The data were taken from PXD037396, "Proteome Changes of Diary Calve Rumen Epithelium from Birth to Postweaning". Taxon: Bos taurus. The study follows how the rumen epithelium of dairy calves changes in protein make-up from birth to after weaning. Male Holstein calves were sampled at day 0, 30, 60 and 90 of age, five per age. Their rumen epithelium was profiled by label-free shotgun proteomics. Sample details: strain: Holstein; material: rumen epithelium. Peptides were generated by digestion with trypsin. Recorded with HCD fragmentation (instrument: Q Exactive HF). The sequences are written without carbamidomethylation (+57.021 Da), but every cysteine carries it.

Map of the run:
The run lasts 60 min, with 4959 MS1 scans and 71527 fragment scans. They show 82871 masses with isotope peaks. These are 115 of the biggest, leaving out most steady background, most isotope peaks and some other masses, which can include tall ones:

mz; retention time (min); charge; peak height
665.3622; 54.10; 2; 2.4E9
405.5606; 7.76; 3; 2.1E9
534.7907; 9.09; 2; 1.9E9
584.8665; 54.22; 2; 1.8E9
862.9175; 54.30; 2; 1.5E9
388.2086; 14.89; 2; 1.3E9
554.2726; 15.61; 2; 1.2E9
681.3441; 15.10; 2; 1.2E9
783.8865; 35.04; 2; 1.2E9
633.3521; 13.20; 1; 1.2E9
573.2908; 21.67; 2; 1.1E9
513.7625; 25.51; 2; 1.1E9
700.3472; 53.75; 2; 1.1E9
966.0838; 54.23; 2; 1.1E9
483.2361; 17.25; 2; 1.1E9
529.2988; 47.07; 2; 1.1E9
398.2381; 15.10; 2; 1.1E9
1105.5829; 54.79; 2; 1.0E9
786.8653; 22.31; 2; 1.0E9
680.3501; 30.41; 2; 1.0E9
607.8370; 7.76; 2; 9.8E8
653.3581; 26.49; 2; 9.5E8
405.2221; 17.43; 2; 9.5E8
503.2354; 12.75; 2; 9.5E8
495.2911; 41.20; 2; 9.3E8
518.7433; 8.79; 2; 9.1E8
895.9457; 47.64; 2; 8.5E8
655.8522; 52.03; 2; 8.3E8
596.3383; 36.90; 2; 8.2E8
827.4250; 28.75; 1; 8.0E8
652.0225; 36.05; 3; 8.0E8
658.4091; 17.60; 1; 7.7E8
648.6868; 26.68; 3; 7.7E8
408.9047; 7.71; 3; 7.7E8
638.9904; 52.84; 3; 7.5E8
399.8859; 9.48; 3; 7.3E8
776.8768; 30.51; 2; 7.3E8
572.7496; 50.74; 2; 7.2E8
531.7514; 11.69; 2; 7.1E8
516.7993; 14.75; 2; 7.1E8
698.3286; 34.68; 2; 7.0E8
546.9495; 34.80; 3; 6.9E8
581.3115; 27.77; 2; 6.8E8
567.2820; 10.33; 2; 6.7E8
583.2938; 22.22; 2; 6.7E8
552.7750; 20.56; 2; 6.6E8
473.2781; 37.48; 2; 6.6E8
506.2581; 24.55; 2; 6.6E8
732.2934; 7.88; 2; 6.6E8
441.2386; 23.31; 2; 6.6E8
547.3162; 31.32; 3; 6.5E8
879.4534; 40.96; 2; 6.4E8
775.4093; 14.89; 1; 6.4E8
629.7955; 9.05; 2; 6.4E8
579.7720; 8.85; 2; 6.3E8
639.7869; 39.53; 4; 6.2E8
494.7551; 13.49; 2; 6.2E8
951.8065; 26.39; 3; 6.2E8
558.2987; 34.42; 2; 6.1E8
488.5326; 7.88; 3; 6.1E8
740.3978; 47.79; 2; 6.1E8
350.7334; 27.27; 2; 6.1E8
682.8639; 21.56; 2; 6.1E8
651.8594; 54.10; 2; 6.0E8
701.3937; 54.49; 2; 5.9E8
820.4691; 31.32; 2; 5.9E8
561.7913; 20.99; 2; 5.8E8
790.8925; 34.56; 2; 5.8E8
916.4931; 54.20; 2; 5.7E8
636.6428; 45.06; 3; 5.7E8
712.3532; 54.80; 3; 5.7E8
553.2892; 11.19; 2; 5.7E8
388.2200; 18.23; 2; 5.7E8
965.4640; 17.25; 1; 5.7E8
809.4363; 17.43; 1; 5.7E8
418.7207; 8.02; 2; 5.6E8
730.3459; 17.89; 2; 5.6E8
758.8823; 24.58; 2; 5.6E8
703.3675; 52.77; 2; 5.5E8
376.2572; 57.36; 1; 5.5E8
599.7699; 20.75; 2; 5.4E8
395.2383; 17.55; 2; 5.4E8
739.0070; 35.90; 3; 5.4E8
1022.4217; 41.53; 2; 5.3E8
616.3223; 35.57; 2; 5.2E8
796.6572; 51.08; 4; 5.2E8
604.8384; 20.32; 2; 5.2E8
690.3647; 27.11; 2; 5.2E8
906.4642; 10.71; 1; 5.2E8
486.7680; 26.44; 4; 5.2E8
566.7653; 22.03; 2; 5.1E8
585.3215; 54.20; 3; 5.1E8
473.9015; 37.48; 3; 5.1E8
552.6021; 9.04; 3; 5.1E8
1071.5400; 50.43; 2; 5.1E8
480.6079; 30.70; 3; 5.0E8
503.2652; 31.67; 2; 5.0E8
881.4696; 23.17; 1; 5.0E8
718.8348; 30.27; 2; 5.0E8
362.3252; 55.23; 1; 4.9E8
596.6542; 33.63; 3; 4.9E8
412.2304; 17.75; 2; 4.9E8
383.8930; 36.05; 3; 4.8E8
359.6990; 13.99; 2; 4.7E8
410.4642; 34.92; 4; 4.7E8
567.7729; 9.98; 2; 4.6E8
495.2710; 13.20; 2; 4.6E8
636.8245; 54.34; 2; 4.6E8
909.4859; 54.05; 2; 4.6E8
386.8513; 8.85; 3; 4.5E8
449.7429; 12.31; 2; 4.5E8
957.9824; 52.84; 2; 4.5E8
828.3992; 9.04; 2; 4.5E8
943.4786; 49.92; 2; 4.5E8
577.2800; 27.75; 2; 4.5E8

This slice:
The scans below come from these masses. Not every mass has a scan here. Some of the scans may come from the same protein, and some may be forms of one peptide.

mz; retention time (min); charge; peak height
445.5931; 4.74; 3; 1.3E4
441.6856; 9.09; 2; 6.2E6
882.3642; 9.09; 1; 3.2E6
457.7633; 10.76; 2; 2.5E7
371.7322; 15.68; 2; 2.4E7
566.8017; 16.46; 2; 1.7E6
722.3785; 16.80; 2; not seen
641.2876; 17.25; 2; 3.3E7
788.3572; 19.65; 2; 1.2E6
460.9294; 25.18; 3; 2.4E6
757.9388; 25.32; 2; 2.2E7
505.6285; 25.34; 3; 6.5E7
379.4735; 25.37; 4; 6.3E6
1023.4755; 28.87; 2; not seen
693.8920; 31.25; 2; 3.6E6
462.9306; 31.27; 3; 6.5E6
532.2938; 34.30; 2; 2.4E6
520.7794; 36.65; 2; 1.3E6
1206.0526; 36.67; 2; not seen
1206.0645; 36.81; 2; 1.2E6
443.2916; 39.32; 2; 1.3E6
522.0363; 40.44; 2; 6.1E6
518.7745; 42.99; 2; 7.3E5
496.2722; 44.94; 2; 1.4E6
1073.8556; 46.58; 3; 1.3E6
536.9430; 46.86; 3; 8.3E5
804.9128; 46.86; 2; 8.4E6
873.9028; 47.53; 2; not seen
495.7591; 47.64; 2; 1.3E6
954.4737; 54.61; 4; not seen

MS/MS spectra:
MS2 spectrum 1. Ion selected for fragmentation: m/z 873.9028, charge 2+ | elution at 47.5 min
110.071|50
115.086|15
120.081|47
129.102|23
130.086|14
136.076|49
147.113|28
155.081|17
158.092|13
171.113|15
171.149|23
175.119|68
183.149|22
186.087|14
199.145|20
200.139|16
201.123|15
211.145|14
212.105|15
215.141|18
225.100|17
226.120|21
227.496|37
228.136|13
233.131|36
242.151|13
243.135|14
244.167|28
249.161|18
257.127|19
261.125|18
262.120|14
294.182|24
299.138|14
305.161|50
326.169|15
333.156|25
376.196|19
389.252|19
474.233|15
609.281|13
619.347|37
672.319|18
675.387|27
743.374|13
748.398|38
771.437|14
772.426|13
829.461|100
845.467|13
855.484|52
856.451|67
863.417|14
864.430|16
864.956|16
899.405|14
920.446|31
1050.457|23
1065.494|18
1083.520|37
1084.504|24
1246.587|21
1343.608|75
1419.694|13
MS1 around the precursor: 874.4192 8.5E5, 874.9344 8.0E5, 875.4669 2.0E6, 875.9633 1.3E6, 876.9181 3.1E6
Suggested sequence: AGGFAPYYGDEPIDFK
How sure: 0.99
Competing matches: none
From: Collagen type III alpha 1 chain (COL3A1, Q08E14)
Peak identities: y1 = 147.113, y2 = 294.182, y5 = 619.347, y6 = 748.398, y7 = 863.417, y8 = 920.446, y9 = 1083.520, y10 = 1246.587, y11 = 1343.608, y11++ = 672.319, b3 = 186.087, b4 = 333.156, y1-H2O = 129.102, y1-NH3 = 130.086, y9-H2O = 1065.494, a3 = 158.092, a4 = 305.161, int(GGF) = 262.120, Imm-F = 120.081, Imm-Y = 136.076

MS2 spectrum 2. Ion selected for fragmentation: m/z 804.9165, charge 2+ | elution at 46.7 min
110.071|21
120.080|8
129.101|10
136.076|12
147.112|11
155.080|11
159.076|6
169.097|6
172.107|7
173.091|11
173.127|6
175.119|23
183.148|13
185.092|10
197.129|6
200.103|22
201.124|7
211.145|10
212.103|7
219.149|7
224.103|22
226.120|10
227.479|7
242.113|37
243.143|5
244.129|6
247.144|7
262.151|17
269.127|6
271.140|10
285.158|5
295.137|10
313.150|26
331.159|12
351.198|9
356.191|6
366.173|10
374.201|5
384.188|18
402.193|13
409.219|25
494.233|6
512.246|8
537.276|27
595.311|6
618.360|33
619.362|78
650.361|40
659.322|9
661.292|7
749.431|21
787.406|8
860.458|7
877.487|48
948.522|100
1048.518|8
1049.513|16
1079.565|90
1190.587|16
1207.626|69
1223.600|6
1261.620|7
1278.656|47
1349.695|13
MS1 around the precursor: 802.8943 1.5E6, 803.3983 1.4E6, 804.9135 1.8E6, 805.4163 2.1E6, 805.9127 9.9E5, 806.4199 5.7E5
Suggested sequence: GTTAAQMAQVLQFSR
How sure: 0.99
Competing matches: none
From: Serpin B10 (SERPINB10, A5PJK0)
Peak identities: y1 = 175.119, y2 = 262.151, y3 = 409.219, y4 = 537.276, y5 = 650.361, y6 = 749.431, y7 = 877.487, y8 = 948.522, y9 = 1079.565, y10 = 1207.626, y11 = 1278.656, y12 = 1349.695, b2 = 159.076, b4 = 331.159, b5 = 402.193, b7 = 661.292, y7-NH3 = 860.458, y10-NH3 = 1190.587, y10-H2O++ = 595.311, y11-NH3 = 1261.620, b3-H2O = 242.113, b4-H2O = 313.150, b5-H2O = 384.188, b6-H2O = 512.246, a5 = 374.201, int(TA-H2O) = 155.080, int(AQ-CO) = 172.107, int(TA) = 173.091, int(AQ) = 200.103, int(TAA-H2O) = 226.120, int(TAA) = 244.129, int(AAQ) = 271.140, Imm-F = 120.080

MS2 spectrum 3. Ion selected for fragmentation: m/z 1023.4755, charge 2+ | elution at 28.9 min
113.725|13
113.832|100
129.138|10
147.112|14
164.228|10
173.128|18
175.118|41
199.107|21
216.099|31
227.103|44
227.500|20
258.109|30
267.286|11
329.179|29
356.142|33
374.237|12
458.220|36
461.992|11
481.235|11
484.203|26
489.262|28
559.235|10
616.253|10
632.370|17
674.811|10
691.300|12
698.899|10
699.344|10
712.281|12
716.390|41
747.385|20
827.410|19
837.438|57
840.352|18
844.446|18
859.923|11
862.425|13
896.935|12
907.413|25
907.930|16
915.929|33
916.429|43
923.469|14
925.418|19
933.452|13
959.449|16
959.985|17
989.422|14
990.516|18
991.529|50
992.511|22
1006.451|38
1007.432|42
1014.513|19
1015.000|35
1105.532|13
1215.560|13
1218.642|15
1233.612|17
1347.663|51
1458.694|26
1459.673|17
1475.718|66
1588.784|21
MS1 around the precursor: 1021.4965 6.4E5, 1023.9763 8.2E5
Suggested sequence: TNPEEQNNQFQNLDQVK
How sure: 0.99
Competing matches: none
From: Rho guanine nucleotide exchange factor 1 (ARHGEF1, A0AAA9TE39)
Peak identities: y1 = 147.112, y3 = 374.237, y4 = 489.262, y6 = 716.390, y7 = 844.446, y10 = 1233.612, y11 = 1347.663, y12 = 1475.718, y15++ = 915.929, b2 = 216.099, y7-NH3 = 827.410, y12-NH3 = 1458.694, y15-NH3++ = 907.413, int(PEE) = 356.142, int(PEEQ) = 484.203, int(PEEQNN) = 712.281, y15++ isotope = 916.429

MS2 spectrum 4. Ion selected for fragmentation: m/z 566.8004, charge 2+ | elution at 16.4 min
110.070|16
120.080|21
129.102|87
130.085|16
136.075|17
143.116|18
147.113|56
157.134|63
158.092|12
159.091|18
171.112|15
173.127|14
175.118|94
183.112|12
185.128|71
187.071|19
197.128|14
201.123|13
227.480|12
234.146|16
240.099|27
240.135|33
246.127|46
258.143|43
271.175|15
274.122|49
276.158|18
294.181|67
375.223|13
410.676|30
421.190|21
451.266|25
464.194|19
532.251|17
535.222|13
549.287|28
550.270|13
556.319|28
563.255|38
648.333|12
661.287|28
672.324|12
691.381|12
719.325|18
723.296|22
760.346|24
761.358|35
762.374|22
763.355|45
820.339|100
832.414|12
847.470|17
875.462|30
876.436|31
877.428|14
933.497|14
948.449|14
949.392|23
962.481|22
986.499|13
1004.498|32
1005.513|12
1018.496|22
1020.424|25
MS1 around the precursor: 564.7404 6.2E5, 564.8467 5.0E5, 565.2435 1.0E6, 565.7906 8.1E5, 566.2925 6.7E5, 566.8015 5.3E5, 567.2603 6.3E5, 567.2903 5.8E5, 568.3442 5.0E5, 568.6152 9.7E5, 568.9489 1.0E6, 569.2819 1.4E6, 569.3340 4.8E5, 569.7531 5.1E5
Suggested sequence: KEINSWVEK
How sure: 0.99
Competing matches: none
From: Serpin B10 (SERPINB10, A5PJK0)
Peak identities: y1 = 147.113, y2 = 276.158, y3 = 375.223, y5 = 648.333, y6 = 762.374, y7 = 875.462, y8 = 1004.498, b2 = 258.143, b8 = 986.499, y1-H2O = 129.102, y1-NH3 = 130.085, b2-H2O = 240.135, Imm-W = 159.091
Further peaks fit a co-eluting peptide: IAEPCVCER, 2+, precursor 567.26. Ions: y1 = 175.118, b2 = 185.128, y3 = 464.194, y4 = 563.255, y6 = 820.339, y8 = 1020.424

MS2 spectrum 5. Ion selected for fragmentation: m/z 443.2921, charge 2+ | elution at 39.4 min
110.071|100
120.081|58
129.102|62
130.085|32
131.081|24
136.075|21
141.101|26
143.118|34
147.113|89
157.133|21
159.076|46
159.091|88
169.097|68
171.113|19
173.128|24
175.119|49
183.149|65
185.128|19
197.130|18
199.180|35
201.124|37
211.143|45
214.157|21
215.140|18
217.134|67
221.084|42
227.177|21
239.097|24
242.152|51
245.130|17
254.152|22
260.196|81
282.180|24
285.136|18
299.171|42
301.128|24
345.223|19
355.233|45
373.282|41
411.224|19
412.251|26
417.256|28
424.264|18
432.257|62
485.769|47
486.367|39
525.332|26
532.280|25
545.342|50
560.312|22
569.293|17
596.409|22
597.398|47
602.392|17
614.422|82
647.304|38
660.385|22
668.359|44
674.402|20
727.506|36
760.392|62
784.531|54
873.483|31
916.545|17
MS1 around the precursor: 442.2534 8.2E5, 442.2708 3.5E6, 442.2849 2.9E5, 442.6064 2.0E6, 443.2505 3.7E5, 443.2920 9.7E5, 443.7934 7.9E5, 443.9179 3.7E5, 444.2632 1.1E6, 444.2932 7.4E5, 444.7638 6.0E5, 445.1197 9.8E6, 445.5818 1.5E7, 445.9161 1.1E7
Suggested sequence: TGIQILLK
How sure: 0.99
Competing matches: none
From: Clustered mitochondria protein homolog (CLUH, E1BIA7)
Peak identities: y1 = 147.113, y2 = 260.196, y3 = 373.282, y4 = 486.367, y5 = 614.422, y6 = 727.506, y7 = 784.531, b2 = 159.076, y1-H2O = 129.102, y1-NH3 = 130.085, y5-NH3 = 597.398, b3-H2O = 254.152, a2 = 131.081, int(GIQ) = 299.171, int(IQI) = 355.233
Further peaks fit a co-eluting peptide: LPFPIIDDKNR, 3+, precursor 443.25. Ions: y1 = 175.119, b2 = 211.143, y3 = 417.256, y4 = 532.280, y6 = 760.392, y7 = 873.483

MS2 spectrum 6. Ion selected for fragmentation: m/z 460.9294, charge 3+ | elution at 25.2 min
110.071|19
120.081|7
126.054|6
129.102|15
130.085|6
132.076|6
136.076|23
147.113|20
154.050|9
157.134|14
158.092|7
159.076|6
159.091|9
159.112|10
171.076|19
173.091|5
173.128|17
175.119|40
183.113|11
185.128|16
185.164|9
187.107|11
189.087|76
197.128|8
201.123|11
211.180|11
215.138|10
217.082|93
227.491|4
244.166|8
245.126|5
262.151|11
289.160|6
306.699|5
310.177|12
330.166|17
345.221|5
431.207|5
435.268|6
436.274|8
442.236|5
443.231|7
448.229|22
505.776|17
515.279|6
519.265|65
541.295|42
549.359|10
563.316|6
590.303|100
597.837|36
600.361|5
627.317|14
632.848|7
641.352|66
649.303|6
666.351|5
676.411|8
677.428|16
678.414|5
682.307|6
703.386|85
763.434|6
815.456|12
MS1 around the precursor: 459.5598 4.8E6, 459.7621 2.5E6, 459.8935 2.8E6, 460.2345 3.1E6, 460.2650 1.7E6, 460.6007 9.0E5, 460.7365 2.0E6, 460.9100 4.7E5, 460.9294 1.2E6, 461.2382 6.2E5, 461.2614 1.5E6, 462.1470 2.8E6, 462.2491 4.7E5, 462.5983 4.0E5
Suggested sequence: VSLANLRPNPGSR
How sure: 0.99
Competing matches: none
From: Large ribosomal subunit protein uL15m (MRPL15, Q0VC21)
Peak identities: y1 = 175.119, y2 = 262.151, y6 = 627.317, y9++ = 505.776, y10++ = 541.295, y11++ = 597.837, y12++ = 641.352, b2 = 187.107, y1-NH3 = 158.092, y2-NH3 = 245.126, a2 = 159.112
Further peaks fit a co-eluting peptide: SELAAWSR, 2+, precursor 460.23. Ions: b2 = 217.082, b3 = 330.166, y3 = 448.229, y4 = 519.265, y5 = 590.303, y6 = 703.386

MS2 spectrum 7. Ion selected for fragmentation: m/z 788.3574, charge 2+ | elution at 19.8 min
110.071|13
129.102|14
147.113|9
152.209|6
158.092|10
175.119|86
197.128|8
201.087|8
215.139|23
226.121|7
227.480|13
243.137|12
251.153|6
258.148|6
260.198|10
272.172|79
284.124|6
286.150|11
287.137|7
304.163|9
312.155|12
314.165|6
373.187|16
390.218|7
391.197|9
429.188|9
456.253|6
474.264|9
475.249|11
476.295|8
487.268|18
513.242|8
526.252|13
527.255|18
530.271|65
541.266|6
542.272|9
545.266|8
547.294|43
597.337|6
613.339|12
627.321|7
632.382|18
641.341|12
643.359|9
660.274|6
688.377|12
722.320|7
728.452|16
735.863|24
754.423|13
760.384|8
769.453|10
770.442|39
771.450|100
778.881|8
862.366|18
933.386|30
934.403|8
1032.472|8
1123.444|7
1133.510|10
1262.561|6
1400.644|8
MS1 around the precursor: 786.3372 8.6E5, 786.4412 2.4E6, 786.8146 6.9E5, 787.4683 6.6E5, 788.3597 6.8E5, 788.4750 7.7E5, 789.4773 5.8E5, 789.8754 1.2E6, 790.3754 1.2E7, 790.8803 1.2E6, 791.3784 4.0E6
Suggested sequence: ELAETVASDDGTDPR
How sure: 0.99
Competing matches: none
From: Clustered mitochondria protein homolog (CLUH, E1BIA7)
Peak identities: y1 = 175.119, y2 = 272.172, y5 = 545.266, y8 = 862.366, y9 = 933.386, y10 = 1032.472, y11 = 1133.510, y12 = 1262.561, b2 = 243.137, y1-NH3 = 158.092, y5-H2O = 527.255, b5-H2O = 526.252, a2 = 215.139

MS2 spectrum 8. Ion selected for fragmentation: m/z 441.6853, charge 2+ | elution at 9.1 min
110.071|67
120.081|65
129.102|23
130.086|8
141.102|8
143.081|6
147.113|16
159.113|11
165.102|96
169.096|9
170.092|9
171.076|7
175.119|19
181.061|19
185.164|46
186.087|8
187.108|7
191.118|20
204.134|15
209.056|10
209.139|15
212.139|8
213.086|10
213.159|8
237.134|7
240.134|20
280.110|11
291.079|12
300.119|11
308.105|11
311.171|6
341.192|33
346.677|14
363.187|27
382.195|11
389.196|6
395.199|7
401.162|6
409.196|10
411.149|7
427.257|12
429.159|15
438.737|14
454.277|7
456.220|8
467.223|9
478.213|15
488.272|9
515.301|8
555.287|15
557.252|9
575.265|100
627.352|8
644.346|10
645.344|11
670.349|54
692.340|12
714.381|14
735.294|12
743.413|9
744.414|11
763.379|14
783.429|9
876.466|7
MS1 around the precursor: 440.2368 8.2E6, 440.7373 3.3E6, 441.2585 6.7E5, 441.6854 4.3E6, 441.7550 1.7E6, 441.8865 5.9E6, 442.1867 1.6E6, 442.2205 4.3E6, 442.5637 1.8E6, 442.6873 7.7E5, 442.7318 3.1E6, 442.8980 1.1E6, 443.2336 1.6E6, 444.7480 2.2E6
Suggested sequence: FCPDSEK
How sure: 0.99
Competing matches: none
From: Serpin B10 (SERPINB10, A5PJK0)
Peak identities: y1 = 147.113, y3 = 363.187, y4 = 478.213, y5 = 575.265, y6 = 735.294, b2 = 308.105, y1-H2O = 129.102, y1-NH3 = 130.086, y5-H2O = 557.252, a2 = 280.110, int(PDS) = 300.119, int(PDSE) = 429.159, Imm-F = 120.081
Further peaks fit a co-eluting peptide: VISELHGK, 2+, precursor 441.76. Ions: y2 = 204.134, b2 = 213.159, y3 = 341.192, y4 = 454.277, y6 = 670.349, y7 = 783.429

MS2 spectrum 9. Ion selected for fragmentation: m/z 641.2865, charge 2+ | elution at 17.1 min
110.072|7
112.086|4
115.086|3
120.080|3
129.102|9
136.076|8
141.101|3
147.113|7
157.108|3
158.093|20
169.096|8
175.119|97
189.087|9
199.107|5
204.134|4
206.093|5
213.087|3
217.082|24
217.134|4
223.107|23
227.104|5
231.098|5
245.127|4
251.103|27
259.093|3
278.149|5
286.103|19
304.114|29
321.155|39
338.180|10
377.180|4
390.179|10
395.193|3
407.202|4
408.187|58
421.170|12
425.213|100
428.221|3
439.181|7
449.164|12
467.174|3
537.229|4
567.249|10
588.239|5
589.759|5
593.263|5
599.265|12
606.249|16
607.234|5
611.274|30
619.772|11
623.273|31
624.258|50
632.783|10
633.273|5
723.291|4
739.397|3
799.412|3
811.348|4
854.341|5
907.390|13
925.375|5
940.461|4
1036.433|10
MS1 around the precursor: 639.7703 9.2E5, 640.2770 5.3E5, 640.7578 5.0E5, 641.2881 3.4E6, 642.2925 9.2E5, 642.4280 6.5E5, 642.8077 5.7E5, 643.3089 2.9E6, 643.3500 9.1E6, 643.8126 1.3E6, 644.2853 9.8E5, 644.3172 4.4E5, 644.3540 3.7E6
Suggested sequence: FPESCQEEVR via the M+1 peak
How sure: 0.45
Competing matches: another sequence or form [0.55]
From: Clustered mitochondria protein homolog (CLUH, E1BIA7), if the peptide is right
Peak identities: y1 = 175.119, y7 = 907.390, y8 = 1036.433, y9++ = 567.249, b2 = 245.127, y1-H2O = 157.108, y1-NH3 = 158.093, a2 = 217.134, Imm-R-NH3 = 112.086, Imm-F = 120.080

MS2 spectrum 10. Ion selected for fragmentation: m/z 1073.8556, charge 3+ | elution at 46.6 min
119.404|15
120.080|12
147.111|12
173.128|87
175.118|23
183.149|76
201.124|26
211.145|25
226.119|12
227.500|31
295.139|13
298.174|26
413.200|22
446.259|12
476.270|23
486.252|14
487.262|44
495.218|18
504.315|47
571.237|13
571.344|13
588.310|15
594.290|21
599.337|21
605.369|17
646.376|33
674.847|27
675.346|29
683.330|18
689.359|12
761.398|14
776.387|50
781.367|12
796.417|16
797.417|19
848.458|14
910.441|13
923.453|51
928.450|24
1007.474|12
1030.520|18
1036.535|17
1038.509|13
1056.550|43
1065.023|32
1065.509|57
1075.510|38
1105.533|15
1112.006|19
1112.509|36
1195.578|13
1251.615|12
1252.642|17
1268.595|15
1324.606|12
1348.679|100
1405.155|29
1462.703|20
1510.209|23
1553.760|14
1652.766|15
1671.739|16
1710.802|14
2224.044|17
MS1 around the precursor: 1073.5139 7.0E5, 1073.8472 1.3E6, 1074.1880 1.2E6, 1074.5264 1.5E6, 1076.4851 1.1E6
Suggested sequence: TVPISDAAQLPHDYCTTPGGTLFSTTPGGTR via the M+1 peak
How sure: 0.55
Competing matches: TVPISDAAQ(+0.98)LPHDYCTTPGGTLFSTTPGGTR [0.30]; another sequence or form [0.15]
From: Eukaryotic translation initiation factor 4E binding protein 2 (EIF4EBP2, A0ABI0P1J4)
Peak identities, assuming the first: y1 = 175.118, y5 = 487.262, y6 = 588.310, y7 = 689.359, y8 = 776.387, y9 = 923.453, y10 = 1036.535, y13 = 1251.615, y14 = 1348.679, y14++ = 674.847, y17 = 1710.802, y21++ = 1112.006, b2 = 201.124, b3 = 298.174, a2 = 173.128, int(PISD) = 413.200, Imm-F = 120.080, y14++ isotope = 675.346, y21++ isotope = 1112.509

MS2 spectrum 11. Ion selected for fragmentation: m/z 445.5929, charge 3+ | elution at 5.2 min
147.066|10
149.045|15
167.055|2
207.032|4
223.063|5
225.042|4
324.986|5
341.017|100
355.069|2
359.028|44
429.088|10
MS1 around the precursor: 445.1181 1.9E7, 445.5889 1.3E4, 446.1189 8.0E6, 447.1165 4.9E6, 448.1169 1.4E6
Suggested sequence: unknown

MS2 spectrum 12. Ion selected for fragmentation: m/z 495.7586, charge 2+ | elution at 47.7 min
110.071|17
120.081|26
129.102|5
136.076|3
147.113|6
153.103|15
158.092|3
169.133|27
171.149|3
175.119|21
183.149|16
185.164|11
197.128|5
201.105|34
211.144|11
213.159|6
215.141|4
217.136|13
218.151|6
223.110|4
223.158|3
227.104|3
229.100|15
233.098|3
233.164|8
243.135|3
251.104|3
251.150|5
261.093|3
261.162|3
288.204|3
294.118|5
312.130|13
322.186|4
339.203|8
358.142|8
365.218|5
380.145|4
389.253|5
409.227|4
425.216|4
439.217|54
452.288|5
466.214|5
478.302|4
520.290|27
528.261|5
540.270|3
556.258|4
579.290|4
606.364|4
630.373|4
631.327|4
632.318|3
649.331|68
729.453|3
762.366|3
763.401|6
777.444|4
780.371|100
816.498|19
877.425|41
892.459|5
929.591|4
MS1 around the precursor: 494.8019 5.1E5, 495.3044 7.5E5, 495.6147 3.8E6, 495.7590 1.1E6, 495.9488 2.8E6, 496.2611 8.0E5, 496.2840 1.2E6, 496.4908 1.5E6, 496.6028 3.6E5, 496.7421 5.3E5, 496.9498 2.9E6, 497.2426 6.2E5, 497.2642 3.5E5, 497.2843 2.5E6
Suggested sequence: LPMEMTIR
How sure: 0.99
Competing matches: none
From: Cytochrome c oxidase subunit 2 (MT-CO2, P68530)
Peak identities: y1 = 175.119, y2 = 288.204, y3 = 389.253, y4 = 520.290, y5 = 649.331, y6 = 780.371, y7 = 877.425, y7++ = 439.217, b2 = 211.144, y1-NH3 = 158.092, y5-H2O = 631.327, y6-H2O = 762.366, a2 = 183.149, int(PM-CO) = 201.105, int(PM) = 229.100, int(PME) = 358.142
Further peaks fit a co-eluting peptide: LMSSHLPIQLFAK, 3+, precursor 495.61. Ions: y1 = 147.113, y2 = 218.151, y3 = 365.218, y4 = 478.302, b5 = 556.258, y5 = 606.364, y7 = 816.498

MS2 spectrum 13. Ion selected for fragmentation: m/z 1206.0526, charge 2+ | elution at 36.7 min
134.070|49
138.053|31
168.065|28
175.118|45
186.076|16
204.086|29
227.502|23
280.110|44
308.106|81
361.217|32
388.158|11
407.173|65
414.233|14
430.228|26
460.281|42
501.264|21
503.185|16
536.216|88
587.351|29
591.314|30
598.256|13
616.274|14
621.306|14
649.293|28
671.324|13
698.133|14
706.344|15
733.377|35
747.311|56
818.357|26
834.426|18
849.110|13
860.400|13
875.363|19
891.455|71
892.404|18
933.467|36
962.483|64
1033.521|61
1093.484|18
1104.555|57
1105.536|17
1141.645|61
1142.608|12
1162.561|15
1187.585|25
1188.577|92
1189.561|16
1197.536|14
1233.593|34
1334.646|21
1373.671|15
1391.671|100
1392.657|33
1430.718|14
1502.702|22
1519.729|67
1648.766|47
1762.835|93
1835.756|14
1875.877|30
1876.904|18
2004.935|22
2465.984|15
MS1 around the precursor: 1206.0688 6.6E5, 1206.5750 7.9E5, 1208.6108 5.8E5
Suggested sequence: CFVEINEQGTEAAAGTGSEVSVR
How sure: 0.99
Competing matches: none
From: Serpin B10 (SERPINB10, A5PJK0)
Peak identities: y1 = 175.118, y3 = 361.217, y4 = 460.281, y7 = 733.377, y8 = 834.426, y9 = 891.455, y10 = 962.483, y11 = 1033.521, y12 = 1104.555, y13 = 1233.593, y14 = 1334.646, y15 = 1391.671, y16 = 1519.729, y17 = 1648.766, y18 = 1762.835, y19 = 1875.877, y20 = 2004.935, b2 = 308.106, b3 = 407.173, b4 = 536.216, b5 = 649.293, y15-H2O = 1373.671, y16-NH3 = 1502.702, b7-NH3 = 875.363, a2 = 280.110, a5 = 621.306, prec-NH3++ = 1197.536

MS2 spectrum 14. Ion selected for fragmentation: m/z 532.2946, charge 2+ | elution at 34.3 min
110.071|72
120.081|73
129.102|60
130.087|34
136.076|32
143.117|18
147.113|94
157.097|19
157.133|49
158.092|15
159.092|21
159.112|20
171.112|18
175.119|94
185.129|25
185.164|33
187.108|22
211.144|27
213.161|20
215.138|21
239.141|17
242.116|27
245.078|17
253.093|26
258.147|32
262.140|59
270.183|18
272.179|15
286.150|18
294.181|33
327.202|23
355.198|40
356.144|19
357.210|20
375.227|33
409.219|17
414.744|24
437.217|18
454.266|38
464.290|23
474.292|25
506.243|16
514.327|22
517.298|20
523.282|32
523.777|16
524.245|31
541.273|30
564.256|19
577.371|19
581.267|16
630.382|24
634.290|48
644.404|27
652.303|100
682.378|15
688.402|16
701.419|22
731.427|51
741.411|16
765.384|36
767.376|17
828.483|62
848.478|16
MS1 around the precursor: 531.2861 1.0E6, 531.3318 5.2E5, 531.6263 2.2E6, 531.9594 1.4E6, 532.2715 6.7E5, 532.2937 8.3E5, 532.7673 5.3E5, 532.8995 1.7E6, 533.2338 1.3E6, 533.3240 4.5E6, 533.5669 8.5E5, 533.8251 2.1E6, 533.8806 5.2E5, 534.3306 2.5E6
Suggested sequence: QSFALEQLK
How sure: 0.90
Competing matches: none
From: Rho guanine nucleotide exchange factor 1 (ARHGEF1, A0AAA9TE39)
Peak identities: y1 = 147.113, y4 = 517.298, y5 = 630.382, y6 = 701.419, y1-H2O = 129.102, y1-NH3 = 130.087, prec-H2O++ = 523.282, prec-NH3++ = 523.777, Imm-F = 120.081

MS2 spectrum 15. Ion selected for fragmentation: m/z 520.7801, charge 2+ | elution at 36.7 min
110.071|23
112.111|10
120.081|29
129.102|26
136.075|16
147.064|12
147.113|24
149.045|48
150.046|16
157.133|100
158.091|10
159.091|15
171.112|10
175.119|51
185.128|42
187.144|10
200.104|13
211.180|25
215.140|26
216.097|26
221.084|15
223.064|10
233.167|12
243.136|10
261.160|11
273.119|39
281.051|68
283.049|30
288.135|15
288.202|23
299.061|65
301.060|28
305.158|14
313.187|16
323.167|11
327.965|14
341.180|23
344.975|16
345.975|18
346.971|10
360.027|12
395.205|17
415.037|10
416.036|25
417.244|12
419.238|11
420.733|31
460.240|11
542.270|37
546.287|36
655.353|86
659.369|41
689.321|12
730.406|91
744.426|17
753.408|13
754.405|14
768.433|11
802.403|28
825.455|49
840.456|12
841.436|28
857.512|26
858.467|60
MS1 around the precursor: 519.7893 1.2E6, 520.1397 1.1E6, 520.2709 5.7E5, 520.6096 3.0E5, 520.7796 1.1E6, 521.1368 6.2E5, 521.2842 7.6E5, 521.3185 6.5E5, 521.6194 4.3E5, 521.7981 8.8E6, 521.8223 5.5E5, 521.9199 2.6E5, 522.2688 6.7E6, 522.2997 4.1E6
Suggested sequence: TNGILFYGR
How sure: 0.99
Competing matches: none
From: Serpin B10 (SERPINB10, A5PJK0)
Peak identities: y1 = 175.119, y3 = 395.205, y4 = 542.270, y5 = 655.353, y6 = 768.433, y7 = 825.455, b2 = 216.097, b3 = 273.119, y1-NH3 = 158.091, Imm-F = 120.081, Imm-Y = 136.075

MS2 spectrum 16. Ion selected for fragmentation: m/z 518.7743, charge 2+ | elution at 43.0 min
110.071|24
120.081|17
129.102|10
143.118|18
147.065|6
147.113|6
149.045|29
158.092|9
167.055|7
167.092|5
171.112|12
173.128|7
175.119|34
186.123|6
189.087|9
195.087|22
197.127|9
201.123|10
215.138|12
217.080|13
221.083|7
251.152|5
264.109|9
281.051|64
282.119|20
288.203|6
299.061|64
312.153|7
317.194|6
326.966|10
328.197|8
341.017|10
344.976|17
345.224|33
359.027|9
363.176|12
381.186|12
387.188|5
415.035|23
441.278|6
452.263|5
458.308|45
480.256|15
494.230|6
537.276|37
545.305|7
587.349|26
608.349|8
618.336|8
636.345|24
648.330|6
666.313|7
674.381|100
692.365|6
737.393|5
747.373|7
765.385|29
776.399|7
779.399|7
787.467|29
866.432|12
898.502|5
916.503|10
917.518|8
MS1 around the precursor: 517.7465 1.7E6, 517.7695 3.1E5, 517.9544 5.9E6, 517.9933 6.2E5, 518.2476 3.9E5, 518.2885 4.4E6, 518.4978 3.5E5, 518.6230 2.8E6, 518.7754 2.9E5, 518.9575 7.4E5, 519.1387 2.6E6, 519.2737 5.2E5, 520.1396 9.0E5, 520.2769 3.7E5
Suggested sequence: GLSSFLDAAR
How sure: 0.90
Competing matches: none
From: Rho guanine nucleotide exchange factor 1 (ARHGEF1, A0AAA9TE39)
Peak identities: y1 = 175.119, y3 = 317.194, y5 = 545.305, y6 = 692.365, y7 = 779.399, y8 = 866.432, b2 = 171.112, y1-NH3 = 158.092, a2 = 143.118, Imm-F = 120.081
Further peaks fit a co-eluting peptide: GHSVVGVEISELGIR, 3+, precursor 517.96. Ions: b2 = 195.087, b3 = 282.119, y2 = 288.203, y3 = 345.224, b4 = 381.186, y4 = 458.308, b5 = 480.256, b6 = 537.276, y5 = 587.349, b7 = 636.345, y6 = 674.381, b8 = 765.385, y7 = 787.467, y8 = 916.503

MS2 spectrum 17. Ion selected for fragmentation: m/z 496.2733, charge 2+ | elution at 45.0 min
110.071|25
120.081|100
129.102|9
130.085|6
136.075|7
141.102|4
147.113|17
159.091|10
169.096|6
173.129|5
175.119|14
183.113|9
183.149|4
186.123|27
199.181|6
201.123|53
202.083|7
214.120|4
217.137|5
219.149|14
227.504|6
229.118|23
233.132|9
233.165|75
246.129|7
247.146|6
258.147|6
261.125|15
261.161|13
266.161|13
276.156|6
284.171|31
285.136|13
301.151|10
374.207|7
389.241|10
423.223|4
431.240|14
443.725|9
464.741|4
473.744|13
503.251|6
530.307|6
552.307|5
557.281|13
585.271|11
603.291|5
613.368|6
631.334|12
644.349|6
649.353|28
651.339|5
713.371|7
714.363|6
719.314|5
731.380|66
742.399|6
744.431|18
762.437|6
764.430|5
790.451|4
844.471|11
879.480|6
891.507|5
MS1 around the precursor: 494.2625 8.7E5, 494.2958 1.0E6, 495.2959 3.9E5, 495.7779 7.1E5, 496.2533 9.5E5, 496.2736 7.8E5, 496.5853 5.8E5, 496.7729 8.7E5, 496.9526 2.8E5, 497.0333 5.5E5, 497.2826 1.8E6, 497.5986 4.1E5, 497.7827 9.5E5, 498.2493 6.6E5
Suggested sequence: FLSNVFHK
How sure: 0.99
Competing matches: none
From: Serpin B10 (SERPINB10, A5PJK0)
Peak identities: y1 = 147.113, y2 = 284.171, y3 = 431.240, y4 = 530.307, y5 = 644.349, y6 = 731.380, y7 = 844.471, b2 = 261.161, b7++ = 423.223, y1-H2O = 129.102, y1-NH3 = 130.085, y2-H2O = 266.161, y6-H2O = 713.371, y6-NH3 = 714.363, a2 = 233.165, int(LS-CO) = 173.129, int(LS-H2O) = 183.113, int(NV-CO) = 186.123, int(LS) = 201.123, int(SN) = 202.083, int(NV) = 214.120, int(VF-CO) = 219.149, int(VF) = 247.146, int(FH) = 285.136, int(SNV) = 301.151, Imm-H = 110.071, Imm-F = 120.081

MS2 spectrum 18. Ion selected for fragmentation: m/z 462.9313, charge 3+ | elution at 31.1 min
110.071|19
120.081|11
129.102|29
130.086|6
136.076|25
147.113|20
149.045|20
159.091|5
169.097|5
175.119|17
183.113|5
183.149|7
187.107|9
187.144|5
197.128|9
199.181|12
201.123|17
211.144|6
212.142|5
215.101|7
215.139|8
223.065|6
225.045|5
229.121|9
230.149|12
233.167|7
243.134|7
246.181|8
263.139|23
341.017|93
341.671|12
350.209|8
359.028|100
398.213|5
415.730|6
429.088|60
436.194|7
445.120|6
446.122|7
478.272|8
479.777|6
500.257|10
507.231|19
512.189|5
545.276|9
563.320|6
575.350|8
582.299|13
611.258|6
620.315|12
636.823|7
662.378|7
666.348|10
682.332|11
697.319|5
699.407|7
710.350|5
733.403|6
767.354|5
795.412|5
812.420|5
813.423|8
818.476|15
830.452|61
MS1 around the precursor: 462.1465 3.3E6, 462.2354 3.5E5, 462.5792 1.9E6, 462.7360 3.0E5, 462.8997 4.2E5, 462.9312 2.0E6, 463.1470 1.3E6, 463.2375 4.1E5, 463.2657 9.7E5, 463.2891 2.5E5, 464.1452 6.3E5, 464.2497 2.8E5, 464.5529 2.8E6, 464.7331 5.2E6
Suggested sequence: VDLTKPLIATCR
How sure: 0.99
Competing matches: none
From: Thiosulfate sulfurtransferase (TST, P00586)
Peak identities: y1 = 175.119, y3 = 436.194, y4 = 507.231, y5 = 620.315, y6 = 733.403, y7 = 830.452, y7++ = 415.730, y8++ = 479.777, b2 = 215.101, y7-NH3 = 813.423, a2 = 187.107

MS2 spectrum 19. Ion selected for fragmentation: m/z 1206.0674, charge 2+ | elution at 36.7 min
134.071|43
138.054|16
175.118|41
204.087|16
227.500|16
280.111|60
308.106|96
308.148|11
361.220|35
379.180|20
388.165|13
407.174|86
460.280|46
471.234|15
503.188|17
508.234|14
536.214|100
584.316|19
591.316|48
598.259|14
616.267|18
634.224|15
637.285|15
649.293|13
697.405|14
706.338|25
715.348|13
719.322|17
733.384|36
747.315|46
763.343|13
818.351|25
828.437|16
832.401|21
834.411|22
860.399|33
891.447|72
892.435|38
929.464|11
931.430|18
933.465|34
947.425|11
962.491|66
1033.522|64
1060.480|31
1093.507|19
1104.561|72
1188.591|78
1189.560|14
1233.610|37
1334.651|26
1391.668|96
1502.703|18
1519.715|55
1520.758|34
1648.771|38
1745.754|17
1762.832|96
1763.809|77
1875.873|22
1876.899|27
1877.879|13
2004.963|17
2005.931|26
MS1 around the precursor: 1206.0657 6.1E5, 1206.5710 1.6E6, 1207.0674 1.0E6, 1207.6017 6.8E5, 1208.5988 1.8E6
Same precursor as scan 13 and at about the same time. Recurring here: scan 13's y13, y14, y15, y16, y17, y18, y19 and y20.
Suggested sequence: CFVEINEQGTEAAAGTGSEVSVR
How sure: 0.99
Competing matches: none
From: Serpin B10 (SERPINB10, A5PJK0)
Peak identities: y1 = 175.118, y3 = 361.220, y4 = 460.280, y7 = 733.384, y9 = 891.447, y10 = 962.491, y11 = 1033.522, y12 = 1104.561, y13 = 1233.610, y14 = 1334.651, y15 = 1391.668, y16 = 1519.715, y17 = 1648.771, y18 = 1762.832, y19 = 1875.873, y20 = 2004.963, b2 = 308.106, b3 = 407.174, b4 = 536.214, b5 = 649.293, b6 = 763.343, y16-NH3 = 1502.703, y19-H2O++ = 929.464, a2 = 280.111, a3 = 379.180

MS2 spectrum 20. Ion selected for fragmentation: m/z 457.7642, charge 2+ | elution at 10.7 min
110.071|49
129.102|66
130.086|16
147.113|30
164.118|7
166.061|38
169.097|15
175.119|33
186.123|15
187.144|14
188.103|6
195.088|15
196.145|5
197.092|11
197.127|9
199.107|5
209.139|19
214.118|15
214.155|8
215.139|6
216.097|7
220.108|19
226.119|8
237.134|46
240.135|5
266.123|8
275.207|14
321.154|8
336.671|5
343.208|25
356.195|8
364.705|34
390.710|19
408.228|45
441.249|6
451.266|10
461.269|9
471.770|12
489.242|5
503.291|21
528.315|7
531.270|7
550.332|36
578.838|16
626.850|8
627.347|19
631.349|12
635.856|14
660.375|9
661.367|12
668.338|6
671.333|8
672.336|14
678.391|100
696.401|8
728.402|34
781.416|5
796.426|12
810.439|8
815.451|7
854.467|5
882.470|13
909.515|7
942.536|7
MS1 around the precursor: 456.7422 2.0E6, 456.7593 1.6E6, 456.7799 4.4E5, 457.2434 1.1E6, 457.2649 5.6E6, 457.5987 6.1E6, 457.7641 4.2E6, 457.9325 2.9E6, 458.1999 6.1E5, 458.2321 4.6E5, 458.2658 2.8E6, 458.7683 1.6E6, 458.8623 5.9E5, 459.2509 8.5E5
Suggested sequence: VHQVLYR
How sure: 0.99
Competing matches: none
From: Thiosulfate sulfurtransferase (TST, P00586)
Peak identities: y1 = 175.119, y3 = 451.266, y4 = 550.332, y5 = 678.391, y6 = 815.451, y6++ = 408.228, b2 = 237.134, y2-NH3 = 321.154, y5-NH3 = 661.367, a2 = 209.139, Imm-H = 110.071

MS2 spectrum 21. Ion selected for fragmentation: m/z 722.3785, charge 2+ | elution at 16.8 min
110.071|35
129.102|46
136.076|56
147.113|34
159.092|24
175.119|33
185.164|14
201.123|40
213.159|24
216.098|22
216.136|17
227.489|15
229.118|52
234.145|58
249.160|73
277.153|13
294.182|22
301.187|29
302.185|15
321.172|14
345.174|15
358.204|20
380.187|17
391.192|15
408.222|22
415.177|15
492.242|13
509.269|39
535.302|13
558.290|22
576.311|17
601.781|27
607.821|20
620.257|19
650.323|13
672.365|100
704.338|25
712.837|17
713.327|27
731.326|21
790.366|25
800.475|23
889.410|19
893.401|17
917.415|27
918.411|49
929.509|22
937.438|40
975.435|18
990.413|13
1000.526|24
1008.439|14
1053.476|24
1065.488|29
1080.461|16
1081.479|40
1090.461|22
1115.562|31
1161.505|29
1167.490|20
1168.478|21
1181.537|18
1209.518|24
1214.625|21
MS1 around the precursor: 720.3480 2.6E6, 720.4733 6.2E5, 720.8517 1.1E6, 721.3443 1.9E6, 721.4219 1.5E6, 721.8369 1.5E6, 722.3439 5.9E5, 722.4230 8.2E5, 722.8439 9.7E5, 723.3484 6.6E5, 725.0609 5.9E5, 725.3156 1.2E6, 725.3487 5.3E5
Suggested sequence: VEVDAEKPGLTER via the M+1 peak
How sure: 0.99
Competing matches: none
From: Rho guanine nucleotide exchange factor 1 (ARHGEF1, A0AAA9TE39)
Peak identities: y1 = 175.119, y6 = 672.365, y7 = 800.475, y8 = 929.509, y9 = 1000.526, y10 = 1115.562, y10++ = 558.290, y11 = 1214.625, y11++ = 607.821, b2 = 229.118, a2 = 201.123

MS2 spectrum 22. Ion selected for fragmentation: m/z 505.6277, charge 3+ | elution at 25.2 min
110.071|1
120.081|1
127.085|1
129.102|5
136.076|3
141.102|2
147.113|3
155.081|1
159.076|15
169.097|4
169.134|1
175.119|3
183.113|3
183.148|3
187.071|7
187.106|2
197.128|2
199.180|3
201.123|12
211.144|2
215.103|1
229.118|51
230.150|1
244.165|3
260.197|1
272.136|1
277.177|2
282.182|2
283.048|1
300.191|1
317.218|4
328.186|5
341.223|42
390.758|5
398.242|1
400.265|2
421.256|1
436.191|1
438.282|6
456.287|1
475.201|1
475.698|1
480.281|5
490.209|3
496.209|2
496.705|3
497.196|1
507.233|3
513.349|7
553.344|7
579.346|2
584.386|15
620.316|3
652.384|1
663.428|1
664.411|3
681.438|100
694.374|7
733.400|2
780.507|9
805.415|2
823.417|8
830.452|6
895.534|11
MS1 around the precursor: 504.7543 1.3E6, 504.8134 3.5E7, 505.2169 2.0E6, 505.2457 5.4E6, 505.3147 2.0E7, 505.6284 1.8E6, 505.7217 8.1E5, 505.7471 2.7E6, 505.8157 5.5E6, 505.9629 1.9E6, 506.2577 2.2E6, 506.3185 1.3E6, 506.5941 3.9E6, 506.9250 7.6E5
Relative to scan 18, this peptide measures about 128.09 Da heavier. Recurring here: scan 18's y1, y3, y4, y5, y6 and y7.
Suggested sequence: KVDLTKPLIATCR
How sure: 0.90
Competing matches: none
From: Thiosulfate sulfurtransferase (TST, P00586)
Peak identities: y1 = 175.119, y3 = 436.191, y4 = 507.233, y5 = 620.316, y6 = 733.400, y7 = 830.452, y4-NH3 = 490.209, b2-NH3 = 211.144
Further peaks fit a co-eluting peptide: IDVPALRPK, 2+, precursor 504.81. Ions: y1 = 147.113, b2 = 229.118, y2 = 244.165, b3 = 328.186, y3 = 400.265, y4 = 513.349, y5 = 584.386, y6 = 681.438, y7 = 780.507, y8 = 895.534

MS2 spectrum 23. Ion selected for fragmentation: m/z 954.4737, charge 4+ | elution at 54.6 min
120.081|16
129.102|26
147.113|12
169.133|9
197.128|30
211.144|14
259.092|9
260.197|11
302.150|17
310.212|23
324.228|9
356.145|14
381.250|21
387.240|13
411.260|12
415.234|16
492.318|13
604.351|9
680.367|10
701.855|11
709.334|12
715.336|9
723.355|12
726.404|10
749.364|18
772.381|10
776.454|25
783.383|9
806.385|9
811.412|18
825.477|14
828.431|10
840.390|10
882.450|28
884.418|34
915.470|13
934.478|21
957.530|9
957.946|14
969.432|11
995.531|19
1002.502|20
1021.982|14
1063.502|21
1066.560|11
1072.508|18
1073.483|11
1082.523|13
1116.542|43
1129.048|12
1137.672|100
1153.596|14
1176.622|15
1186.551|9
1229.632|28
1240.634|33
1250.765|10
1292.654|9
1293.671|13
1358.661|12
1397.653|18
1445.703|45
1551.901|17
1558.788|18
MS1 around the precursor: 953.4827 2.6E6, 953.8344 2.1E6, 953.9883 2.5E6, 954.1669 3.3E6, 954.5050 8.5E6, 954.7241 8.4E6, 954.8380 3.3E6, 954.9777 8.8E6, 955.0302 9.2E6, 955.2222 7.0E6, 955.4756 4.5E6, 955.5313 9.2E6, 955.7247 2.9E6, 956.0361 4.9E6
Suggested sequence: KMEFNVGKPEEIYSDFQTLISEINSSSHACILK
How sure: 0.99
Competing matches: none
From: Serpin B10 (SERPINB10, A5PJK0)
Peak identities: y1 = 147.113, y2 = 260.197, y5 = 604.351, y7 = 828.431, y8 = 915.470, y9 = 1002.502, y10 = 1116.542, y11 = 1229.632, y12 = 1358.661, y13 = 1445.703, y13++ = 723.355, y14 = 1558.788, b6 = 749.364, b7 = 806.385, b8 = 934.478, b12++ = 701.855, b13++ = 783.383, b15++ = 884.418, b16++ = 957.946, b17++ = 1021.982, b18++ = 1072.508, b18+++ = 715.336, b19++ = 1129.048, y1-H2O = 129.102, y7-NH3 = 811.412, b18-H2O++ = 1063.502, int(EE) = 259.092, int(PEE) = 356.145, Imm-F = 120.081

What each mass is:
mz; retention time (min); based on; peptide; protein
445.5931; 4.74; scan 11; unlabelled; -
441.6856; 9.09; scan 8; FCPDSEK; SERPINB10
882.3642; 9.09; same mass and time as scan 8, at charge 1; FCPDSEK; SERPINB10
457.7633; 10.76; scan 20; VHQVLYR; TST
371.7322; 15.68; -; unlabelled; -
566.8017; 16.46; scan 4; KEINSWVEK; SERPINB10
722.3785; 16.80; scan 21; VEVDAEKPGLTER via the M+1 peak; ARHGEF1
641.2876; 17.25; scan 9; FPESCQEEVR via the M+1 peak (only a guess); CLUH, if the peptide is right
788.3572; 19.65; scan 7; ELAETVASDDGTDPR; CLUH
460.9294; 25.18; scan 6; VSLANLRPNPGSR; MRPL15
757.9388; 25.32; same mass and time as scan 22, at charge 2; KVDLTKPLIATCR; TST
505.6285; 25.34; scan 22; KVDLTKPLIATCR; TST
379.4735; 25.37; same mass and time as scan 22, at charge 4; KVDLTKPLIATCR; TST
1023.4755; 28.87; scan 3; TNPEEQNNQFQNLDQVK; ARHGEF1
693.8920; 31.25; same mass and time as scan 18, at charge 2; VDLTKPLIATCR; TST
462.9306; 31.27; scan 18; VDLTKPLIATCR; TST
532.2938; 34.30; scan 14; QSFALEQLK; ARHGEF1
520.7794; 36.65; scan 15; TNGILFYGR; SERPINB10
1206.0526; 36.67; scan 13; CFVEINEQGTEAAAGTGSEVSVR; SERPINB10
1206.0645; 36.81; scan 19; CFVEINEQGTEAAAGTGSEVSVR; SERPINB10
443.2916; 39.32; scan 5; TGIQILLK; CLUH
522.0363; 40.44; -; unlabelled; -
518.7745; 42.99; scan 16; GLSSFLDAAR; ARHGEF1
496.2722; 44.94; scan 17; FLSNVFHK; SERPINB10
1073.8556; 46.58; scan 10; TVPISDAAQLPHDYCTTPGGTLFSTTPGGTR via the M+1 peak (uncertain); EIF4EBP2
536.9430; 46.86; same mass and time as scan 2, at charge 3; GTTAAQMAQVLQFSR; SERPINB10
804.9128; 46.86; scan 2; GTTAAQMAQVLQFSR; SERPINB10
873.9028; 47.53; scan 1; AGGFAPYYGDEPIDFK; COL3A1
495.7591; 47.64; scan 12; LPMEMTIR; MT-CO2
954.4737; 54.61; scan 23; KMEFNVGKPEEIYSDFQTLISEINSSSHACILK; SERPINB10

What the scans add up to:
- Scans 2, 4, 8, 13, 15, 17, 19 and 23: 7 peptides of Serpin B10 (SERPINB10, A5PJK0). These scans cover residues 48-62, 68-74, 77-109, 152-160, 332-362 and 385-393 of its 397 residues.
- Scans 3, 14, 16 and 21: 4 peptides of Rho guanine nucleotide exchange factor 1 (ARHGEF1, A0AAA9TE39). These scans cover residues 165-181, 392-401, 417-429 and 647-655 of its 1040 residues.
- Scans 5 and 7: 2 peptides of Clustered mitochondria protein homolog (CLUH, E1BIA7). These scans cover residues 717-731 and 975-982 of its 1348 residues. Scan 9 may belong here too.
- Scans 18, 20 and 22: 3 peptides of Thiosulfate sulfurtransferase (TST, P00586). These scans cover residues 2-8 and 237-249 of its 297 residues.